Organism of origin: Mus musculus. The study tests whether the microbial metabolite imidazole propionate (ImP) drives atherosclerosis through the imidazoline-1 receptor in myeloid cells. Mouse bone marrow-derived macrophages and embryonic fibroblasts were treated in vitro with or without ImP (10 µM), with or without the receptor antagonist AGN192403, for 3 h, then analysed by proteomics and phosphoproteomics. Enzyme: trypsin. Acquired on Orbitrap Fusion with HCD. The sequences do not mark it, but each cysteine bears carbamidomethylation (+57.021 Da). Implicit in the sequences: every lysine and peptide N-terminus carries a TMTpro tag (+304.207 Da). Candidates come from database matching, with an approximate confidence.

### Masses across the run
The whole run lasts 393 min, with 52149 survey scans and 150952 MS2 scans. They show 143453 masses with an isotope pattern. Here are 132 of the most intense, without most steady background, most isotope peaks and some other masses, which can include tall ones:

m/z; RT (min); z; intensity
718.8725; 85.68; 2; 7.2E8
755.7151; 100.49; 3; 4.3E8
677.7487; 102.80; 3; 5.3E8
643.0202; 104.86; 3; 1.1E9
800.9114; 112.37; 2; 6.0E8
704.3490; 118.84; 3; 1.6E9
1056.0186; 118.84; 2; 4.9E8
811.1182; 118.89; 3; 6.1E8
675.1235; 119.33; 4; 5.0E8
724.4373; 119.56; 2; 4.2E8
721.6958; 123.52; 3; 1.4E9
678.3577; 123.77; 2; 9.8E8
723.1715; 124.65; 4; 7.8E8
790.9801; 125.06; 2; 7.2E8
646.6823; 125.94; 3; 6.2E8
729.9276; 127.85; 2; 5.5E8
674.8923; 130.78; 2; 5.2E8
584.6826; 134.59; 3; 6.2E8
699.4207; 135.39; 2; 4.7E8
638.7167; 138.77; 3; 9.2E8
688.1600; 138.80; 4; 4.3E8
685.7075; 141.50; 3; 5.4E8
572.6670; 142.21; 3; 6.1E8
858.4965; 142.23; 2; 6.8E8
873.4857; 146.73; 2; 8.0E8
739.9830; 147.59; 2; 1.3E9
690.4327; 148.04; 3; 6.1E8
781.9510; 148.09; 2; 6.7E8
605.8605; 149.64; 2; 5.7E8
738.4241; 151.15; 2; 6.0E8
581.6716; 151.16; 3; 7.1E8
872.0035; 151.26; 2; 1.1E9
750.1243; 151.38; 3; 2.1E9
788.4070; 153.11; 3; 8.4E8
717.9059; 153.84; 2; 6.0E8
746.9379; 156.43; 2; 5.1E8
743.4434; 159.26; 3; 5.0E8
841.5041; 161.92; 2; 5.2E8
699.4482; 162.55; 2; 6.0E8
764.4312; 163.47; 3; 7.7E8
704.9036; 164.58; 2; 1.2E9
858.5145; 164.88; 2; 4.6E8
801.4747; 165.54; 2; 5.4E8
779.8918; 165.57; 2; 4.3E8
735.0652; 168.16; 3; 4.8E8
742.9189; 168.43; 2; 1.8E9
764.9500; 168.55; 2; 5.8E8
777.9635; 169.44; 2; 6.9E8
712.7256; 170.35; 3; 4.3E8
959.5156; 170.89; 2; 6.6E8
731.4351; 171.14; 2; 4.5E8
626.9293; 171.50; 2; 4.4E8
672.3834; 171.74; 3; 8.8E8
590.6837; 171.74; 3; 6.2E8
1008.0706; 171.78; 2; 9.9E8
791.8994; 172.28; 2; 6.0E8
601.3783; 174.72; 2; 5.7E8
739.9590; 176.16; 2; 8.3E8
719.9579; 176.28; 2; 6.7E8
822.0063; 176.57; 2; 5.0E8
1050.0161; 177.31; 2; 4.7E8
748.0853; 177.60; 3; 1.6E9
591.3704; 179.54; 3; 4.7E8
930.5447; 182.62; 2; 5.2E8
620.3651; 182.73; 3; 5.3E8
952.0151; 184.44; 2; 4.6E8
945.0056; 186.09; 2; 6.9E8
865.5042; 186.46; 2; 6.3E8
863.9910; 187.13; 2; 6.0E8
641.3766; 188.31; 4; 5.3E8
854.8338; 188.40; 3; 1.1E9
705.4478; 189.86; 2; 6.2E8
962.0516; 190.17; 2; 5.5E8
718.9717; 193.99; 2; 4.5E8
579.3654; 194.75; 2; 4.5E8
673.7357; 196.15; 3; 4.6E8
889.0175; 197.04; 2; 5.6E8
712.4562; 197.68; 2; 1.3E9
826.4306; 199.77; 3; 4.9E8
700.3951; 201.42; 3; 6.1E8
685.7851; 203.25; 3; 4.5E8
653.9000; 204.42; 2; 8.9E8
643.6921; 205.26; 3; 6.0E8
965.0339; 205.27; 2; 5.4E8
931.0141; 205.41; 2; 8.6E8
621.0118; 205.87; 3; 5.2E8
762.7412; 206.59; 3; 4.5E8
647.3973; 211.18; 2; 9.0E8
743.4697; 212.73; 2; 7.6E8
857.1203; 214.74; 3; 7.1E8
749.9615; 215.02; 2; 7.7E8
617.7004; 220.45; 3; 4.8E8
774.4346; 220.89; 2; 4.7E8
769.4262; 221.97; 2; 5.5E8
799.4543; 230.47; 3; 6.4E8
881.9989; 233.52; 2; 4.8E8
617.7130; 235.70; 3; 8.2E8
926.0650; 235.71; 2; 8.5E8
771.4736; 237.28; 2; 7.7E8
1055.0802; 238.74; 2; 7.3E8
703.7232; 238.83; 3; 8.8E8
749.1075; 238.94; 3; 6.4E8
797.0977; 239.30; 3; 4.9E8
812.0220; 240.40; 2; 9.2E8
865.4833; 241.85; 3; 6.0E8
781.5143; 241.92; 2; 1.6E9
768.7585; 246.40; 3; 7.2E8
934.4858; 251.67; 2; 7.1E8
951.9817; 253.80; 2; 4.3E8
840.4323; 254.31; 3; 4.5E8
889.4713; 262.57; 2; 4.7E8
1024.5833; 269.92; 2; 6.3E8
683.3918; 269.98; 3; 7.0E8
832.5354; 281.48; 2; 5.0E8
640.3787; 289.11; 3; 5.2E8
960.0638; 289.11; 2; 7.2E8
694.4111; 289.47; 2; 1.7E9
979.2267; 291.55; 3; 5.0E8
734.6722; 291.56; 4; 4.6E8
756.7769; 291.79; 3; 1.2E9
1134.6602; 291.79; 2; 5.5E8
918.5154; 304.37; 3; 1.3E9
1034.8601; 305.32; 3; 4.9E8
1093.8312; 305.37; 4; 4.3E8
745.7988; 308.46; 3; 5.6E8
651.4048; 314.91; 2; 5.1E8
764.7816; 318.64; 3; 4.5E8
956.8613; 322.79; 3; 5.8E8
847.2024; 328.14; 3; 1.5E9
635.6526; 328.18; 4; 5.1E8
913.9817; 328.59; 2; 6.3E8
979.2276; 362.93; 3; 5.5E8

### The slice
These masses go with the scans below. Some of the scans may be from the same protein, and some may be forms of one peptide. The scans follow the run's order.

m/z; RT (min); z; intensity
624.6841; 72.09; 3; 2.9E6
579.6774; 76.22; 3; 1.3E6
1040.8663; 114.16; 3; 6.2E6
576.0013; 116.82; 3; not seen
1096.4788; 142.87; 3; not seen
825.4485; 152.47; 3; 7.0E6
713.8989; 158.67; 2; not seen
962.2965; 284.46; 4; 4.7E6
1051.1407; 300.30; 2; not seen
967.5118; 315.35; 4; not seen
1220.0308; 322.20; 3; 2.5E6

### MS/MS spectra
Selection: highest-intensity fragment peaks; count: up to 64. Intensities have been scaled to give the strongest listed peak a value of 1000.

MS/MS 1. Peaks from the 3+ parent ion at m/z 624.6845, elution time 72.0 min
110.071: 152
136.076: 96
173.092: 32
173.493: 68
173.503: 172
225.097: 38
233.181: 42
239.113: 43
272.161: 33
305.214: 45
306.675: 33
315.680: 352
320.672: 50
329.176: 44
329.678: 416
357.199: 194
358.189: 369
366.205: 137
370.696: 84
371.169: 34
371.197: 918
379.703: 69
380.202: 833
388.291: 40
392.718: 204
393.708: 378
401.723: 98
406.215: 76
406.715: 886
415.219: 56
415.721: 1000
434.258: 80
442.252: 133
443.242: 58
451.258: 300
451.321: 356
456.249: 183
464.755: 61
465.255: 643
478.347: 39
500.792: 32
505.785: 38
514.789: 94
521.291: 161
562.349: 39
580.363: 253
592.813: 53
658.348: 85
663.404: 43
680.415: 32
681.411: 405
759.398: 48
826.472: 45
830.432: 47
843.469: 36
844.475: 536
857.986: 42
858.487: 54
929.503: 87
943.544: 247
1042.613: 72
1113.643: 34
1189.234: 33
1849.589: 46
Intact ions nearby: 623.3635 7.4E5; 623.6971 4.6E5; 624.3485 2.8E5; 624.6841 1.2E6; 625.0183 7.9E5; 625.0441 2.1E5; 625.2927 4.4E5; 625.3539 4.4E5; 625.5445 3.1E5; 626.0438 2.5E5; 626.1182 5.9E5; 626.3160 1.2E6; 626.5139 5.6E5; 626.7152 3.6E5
Fragment matches: y1 451.321, y2 580.363, y3 681.411, y4 844.475, y5 943.544, y6 1042.613, y7 1113.643, y9^3 451.258, b1 434.258, b2 521.291, b3 658.348, b3^2 329.678, b4 759.398, b4^2 380.202, b5 830.432, b5^2 415.721, b6 929.503, b6^2 465.255, b7^2 514.789, y2-H2O 562.349, y3-H2O 663.404, y4-H2O 826.472, b3-H2O^2 320.672, b4-H2O^2 371.197, b5-H2O^2 406.715, b6-H2O^2 456.249, b7-H2O^2 505.785, TA internal 173.092, SH internal 225.097, HT internal 239.113, TAV internal 272.161, imm H 110.071, imm Y 136.076, whole tag 305.214
Suggested sequence: ESHTAVVYTEK (99%)
Source protein: Host cell factor 1 (Hcfc1, Q61191)

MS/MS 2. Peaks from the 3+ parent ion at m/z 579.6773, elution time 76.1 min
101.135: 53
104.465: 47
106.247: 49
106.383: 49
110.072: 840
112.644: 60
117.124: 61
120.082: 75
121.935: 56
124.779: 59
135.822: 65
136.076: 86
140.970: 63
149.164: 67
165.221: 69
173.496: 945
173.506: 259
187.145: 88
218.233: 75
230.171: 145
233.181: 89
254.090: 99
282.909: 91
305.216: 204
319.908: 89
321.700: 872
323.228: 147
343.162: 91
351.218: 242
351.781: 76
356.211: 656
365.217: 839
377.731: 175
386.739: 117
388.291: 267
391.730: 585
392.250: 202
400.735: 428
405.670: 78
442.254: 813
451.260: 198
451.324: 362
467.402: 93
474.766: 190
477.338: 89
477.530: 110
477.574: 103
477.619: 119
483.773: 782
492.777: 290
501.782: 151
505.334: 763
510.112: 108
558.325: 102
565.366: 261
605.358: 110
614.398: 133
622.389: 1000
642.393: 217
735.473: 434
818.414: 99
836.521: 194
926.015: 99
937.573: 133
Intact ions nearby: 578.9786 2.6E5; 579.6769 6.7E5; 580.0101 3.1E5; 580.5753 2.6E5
Fragment matches: y1 451.324, y2 565.366, y3 622.389, y4 735.473, y5 836.521, y6 937.573, b1 392.250, b2 505.334, b3 642.393, b3^2 321.700, b4^2 365.217, b5^2 400.735, b6^2 451.260, b7^2 501.782, b8^2 558.325, y3-NH3 605.358, b4-H2O^2 356.211, b5-H2O^2 391.730, b6-H2O^2 442.254, b7-H2O^2 492.777, a2 477.338, a3 614.398, imm H 110.072, whole tag 305.216
Suggested sequence: SLHSATTIGNK (99%)
Source protein: Host cell factor 1 (Hcfc1, Q61191)

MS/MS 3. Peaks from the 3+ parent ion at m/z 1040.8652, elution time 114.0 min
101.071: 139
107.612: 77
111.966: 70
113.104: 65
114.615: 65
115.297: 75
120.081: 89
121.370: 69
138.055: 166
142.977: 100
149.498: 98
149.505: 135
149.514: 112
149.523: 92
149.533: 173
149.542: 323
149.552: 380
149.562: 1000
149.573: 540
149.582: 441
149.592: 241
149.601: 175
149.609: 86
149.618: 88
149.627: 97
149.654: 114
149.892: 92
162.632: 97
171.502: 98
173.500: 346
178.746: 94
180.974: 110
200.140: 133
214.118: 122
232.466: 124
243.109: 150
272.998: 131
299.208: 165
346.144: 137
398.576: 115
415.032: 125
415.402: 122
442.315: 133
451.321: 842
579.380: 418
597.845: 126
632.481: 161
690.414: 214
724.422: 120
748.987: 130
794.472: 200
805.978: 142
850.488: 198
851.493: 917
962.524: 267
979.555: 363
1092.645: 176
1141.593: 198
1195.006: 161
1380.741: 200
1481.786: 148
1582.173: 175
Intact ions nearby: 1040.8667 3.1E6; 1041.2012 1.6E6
Fragment matches: no ion series assigned
Suggested sequence: unidentified

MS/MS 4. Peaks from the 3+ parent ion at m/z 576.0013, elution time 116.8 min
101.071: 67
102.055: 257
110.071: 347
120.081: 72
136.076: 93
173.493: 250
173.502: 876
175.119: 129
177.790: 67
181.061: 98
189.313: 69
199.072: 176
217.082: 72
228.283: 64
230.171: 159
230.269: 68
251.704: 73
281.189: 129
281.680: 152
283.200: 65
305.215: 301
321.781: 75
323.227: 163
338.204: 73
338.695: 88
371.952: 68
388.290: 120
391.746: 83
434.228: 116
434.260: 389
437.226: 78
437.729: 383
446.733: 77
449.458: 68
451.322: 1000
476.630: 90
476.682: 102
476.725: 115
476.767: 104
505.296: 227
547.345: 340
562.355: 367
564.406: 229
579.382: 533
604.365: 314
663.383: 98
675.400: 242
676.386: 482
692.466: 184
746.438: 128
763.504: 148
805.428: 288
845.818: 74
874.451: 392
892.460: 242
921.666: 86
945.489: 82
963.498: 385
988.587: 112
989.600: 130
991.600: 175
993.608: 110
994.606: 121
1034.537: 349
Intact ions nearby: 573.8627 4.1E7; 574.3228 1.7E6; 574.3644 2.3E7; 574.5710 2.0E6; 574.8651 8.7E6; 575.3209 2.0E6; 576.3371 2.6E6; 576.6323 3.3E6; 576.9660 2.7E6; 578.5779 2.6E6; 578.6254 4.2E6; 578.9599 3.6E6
Fragment matches: y1 451.322, y2 579.382, y3 692.466, y4 763.504, b1 434.260, b2 547.345, b3 676.386, b4 805.428, b5 892.460, b6 963.498, b7 1034.537, y2-NH3 562.355, y2-NH3^2 281.680, b5-H2O 874.451, b6-H2O 945.489, ES-H2O internal 199.072, ES internal 217.082, imm Q 101.071, imm E 102.055, whole tag 305.215
Suggested sequence: ELEESAAIQK (99%)
Source protein: Monoacylglycerol lipase ABHD6 (Abhd6, Q8R2Y0)

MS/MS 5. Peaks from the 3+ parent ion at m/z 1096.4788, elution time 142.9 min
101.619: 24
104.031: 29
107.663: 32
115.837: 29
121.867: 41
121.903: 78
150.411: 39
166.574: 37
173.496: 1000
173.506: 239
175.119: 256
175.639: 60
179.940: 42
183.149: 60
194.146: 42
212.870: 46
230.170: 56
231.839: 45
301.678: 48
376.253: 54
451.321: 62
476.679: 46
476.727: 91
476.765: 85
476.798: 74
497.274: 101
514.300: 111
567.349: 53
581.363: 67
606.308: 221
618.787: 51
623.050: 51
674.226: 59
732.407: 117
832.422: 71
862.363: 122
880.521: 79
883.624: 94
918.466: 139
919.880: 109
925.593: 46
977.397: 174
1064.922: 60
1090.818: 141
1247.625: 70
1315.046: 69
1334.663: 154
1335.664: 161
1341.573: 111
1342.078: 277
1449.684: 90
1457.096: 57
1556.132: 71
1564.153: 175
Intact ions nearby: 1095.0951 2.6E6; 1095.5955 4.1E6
Fragment matches: y1 175.119, y4 514.300, y6 732.407, y8 918.466, y11 1247.625, y12 1334.663, y13 1449.684, y23^2 1341.573, b1 376.253, b3 606.308, b8^2 618.787, b12^2 862.363, b13^2 919.880, b14^2 977.397, y4-NH3 497.274, b5-NH3 832.422, parent-NH3^3 1090.818, y12 13C 1335.664, y23^2 13C 1342.078
Suggested sequence: ADDSREEEEENDDDSSLEGEAFPLER (90%)
Source protein: Striatin-interacting protein 1 (Strip1, Q8C079)

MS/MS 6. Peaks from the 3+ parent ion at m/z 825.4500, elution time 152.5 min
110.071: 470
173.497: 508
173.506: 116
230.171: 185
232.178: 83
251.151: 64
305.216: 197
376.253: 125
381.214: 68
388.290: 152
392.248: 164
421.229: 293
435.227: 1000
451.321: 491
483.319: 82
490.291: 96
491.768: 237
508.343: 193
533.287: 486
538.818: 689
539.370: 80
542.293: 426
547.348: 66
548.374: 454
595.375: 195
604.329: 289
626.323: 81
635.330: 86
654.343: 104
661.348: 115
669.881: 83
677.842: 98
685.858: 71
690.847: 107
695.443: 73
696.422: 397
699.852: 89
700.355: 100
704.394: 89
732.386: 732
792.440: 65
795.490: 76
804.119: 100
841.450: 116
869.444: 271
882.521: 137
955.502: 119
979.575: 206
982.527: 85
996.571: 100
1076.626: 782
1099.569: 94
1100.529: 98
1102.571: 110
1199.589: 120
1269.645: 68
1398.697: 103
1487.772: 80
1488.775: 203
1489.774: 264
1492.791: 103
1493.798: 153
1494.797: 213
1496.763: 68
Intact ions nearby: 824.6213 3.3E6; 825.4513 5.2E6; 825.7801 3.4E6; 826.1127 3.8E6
Fragment matches: y1 451.321, y2 508.343, y3 595.375, y4 696.422, y5 795.490, y6 882.521, y7 979.575, y7^2 490.291, y8 1076.626, y8^2 538.818, y11 1492.791, b1 392.248, b3 604.329, b4 661.348, b5 732.386, b6 869.444, b6^2 435.227, b7 982.527, b7^2 491.768, b8^2 542.293, b9 1269.645, b9^2 635.330, b10 1398.697, b10^2 699.852, b8-H2O^2 533.287, b9-H2O^2 626.323, b10-H2O^2 690.847, a5 704.394, a6 841.450, HL internal 251.151, PPSV internal 381.214, imm H 110.071, whole tag 305.216, b10^2 13C 700.355, y11 13C 1493.798, y11 13C2 1494.797
Suggested sequence: SPDGAHLTWEPPSVTSGK (90%)
Source protein: Host cell factor 1 (Hcfc1, Q61191)
Looks chimeric with: TEVTGYFPK (2+), giving y2 548.374, y3 695.443, b5 792.440, b6 955.502, b7 1102.571

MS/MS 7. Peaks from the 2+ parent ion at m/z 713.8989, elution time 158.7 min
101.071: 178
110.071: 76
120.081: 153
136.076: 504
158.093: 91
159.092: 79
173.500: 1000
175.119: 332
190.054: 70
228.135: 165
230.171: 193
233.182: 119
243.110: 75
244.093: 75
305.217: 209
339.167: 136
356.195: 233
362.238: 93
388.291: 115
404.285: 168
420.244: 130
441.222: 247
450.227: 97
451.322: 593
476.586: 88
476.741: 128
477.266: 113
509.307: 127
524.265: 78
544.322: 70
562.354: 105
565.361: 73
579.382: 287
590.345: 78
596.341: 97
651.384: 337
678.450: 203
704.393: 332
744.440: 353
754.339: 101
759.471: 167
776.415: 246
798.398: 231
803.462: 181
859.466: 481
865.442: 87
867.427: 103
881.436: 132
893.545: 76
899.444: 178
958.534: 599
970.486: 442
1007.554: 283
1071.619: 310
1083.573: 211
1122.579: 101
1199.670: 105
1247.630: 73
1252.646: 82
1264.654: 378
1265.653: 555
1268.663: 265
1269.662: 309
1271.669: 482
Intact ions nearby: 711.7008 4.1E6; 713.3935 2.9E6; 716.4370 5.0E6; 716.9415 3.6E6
Fragment matches: y1 175.119, y5 651.384, y8 1007.554, b1 420.244, b4 776.415, y1-NH3 158.093, imm Q 101.071, imm Y 136.076, whole tag 305.217
Suggested sequence: DIQDIYSIR (90%)
Source protein: Focadhesin (Focad, A2AKG8)
Looks chimeric with: GFSSDTALYSQVQK (3+), giving y1 451.322, b2 509.307, y2 579.382, b3 596.341, y3 678.450, b5 798.398, y5 893.545, b6 899.444, b7 970.486, b8 1083.573

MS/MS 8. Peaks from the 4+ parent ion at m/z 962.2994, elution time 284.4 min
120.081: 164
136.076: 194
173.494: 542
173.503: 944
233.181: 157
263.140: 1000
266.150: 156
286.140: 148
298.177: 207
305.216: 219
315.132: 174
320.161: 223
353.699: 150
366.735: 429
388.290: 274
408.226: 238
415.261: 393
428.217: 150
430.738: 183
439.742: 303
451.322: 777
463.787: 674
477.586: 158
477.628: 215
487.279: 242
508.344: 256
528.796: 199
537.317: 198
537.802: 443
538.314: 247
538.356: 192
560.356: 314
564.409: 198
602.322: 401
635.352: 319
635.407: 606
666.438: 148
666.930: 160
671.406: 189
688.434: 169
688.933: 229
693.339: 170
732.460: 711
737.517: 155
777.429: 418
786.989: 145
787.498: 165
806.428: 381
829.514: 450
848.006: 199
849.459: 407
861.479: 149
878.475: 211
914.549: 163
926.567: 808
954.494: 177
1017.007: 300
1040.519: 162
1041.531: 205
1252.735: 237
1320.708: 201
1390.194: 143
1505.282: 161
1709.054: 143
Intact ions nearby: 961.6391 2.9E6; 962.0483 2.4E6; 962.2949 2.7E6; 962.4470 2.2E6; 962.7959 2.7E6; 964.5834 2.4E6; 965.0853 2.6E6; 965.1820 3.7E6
Fragment matches: y1 451.322, y2 538.356, y3 635.407, y4 732.460, y4^2 366.735, y5 829.514, y5^2 415.261, y6 926.567, y6^2 463.787, b3 635.352, b5 777.429, b6 878.475, whole tag 305.216
Suggested sequence: MQAAATLTEVANGIESLGVKPDLPPPPSK picked at isotope +2 (50%) / MQAAATLTEVAN(deam)GIESLGVKPDLPPPPSK picked at isotope +1 (40%)
Source protein: Host cell factor 1 (Hcfc1, Q61191)

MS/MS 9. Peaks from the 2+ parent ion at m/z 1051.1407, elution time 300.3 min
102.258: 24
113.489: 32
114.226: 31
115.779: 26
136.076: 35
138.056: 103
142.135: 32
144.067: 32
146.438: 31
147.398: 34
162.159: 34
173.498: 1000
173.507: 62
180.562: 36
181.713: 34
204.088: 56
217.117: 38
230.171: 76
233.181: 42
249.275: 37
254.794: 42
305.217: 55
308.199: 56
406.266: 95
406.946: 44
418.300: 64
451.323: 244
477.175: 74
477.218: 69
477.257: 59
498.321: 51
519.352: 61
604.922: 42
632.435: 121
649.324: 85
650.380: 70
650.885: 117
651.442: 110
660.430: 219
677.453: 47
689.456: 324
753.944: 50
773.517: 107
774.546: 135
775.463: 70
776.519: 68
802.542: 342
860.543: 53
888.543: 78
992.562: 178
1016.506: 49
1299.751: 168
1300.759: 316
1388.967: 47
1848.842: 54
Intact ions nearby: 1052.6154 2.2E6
Fragment matches: y1 451.323, y3 651.442, y6 992.562, y9 1299.751, y9^2 650.380, b1 406.266, b2 519.352, b3 632.435, b4 689.456, b5 802.542, a5 774.546, LPP internal 308.199, PPLPED internal 649.324, whole tag 305.217
Suggested sequence: TLLGLPPLPEDSIK (99%)
Source protein: Striatin-interacting protein 1 (Strip1, Q8C079)

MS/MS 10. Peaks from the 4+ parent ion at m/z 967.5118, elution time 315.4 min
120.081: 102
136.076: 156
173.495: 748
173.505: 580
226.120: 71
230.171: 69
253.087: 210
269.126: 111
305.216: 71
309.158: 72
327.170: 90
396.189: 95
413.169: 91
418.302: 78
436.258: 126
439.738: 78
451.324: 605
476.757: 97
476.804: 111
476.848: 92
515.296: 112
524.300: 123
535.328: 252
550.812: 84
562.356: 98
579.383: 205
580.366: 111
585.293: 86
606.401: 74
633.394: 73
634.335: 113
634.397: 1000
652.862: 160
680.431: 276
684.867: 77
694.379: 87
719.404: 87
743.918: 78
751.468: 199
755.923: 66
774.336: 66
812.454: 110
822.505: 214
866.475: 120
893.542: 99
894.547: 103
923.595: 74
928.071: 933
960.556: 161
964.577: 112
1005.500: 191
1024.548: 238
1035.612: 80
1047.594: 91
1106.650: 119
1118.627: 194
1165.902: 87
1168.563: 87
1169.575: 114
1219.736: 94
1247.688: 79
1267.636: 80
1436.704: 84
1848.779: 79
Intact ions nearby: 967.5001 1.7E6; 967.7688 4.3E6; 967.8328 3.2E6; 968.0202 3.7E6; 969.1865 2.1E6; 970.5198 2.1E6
Fragment matches: y1 451.324, y2 579.383, y3 680.431, y4 751.468, y5 822.505, y6 893.542, y7 964.577, y8 1035.612, y9 1106.650, y10 1219.736, b1 436.258, b2 535.328, b3 634.397, b6 960.556, b7 1047.594, b8 1118.627, y2-NH3 562.356, a3 606.401, PTQ-H2O internal 309.158, PTQ internal 327.170, whole tag 305.216, y6 13C 894.547
Suggested sequence: MVVPTQSAQGTVIGSNPQMSGMAALAAAAAATQK (90%)
Source protein: Host cell factor 1 (Hcfc1, Q61191)
Looks chimeric with: WGEAGAEYVVESTGVFTTMEK (3+), giving y2 580.366, y4 812.454, b7 1005.500, b8 1168.563, b9 1267.636

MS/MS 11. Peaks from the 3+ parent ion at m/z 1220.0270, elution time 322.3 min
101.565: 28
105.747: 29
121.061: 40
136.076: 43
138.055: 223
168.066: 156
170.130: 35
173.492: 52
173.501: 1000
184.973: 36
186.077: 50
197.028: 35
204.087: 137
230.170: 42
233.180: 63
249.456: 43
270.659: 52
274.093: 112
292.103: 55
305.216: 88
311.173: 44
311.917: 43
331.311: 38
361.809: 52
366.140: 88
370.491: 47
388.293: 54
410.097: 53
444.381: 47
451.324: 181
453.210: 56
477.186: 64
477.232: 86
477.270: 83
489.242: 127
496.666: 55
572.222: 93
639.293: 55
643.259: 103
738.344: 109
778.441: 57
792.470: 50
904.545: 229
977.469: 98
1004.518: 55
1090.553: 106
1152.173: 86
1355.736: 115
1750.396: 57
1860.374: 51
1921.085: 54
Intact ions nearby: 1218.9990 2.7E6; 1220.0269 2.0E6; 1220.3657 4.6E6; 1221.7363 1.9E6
Fragment matches: no ion series assigned
Suggested sequence: no reliable match

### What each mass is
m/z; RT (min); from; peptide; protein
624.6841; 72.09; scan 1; ESHTAVVYTEK; Hcfc1
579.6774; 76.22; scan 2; SLHSATTIGNK; Hcfc1
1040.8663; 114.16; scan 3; unassigned; -
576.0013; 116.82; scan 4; ELEESAAIQK; Abhd6
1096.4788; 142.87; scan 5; ADDSREEEEENDDDSSLEGEAFPLER; Strip1
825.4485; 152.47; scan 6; SPDGAHLTWEPPSVTSGK; Hcfc1
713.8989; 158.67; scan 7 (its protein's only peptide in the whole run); DIQDIYSIR; Focad (rests on one peptide)
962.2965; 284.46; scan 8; MQAAATLTEVANGIESLGVKPDLPPPPSK picked at isotope +2 (uncertain); Hcfc1
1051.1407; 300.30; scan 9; TLLGLPPLPEDSIK; Strip1
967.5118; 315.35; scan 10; MVVPTQSAQGTVIGSNPQMSGMAALAAAAAATQK; Hcfc1
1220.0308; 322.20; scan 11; unassigned; -

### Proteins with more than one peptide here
- Scans 1, 2, 6, 8 and 10: 5 peptides of Host cell factor 1 (Hcfc1, Q61191). These scans cover residues 201-211, 256-266, 525-558, 1785-1813 and 1912-1929 of its 2045 residues.
- Scans 5 and 9: 2 peptides of Striatin-interacting protein 1 (Strip1, Q8C079). These scans cover residues 313-326 and 375-400 of its 837 residues.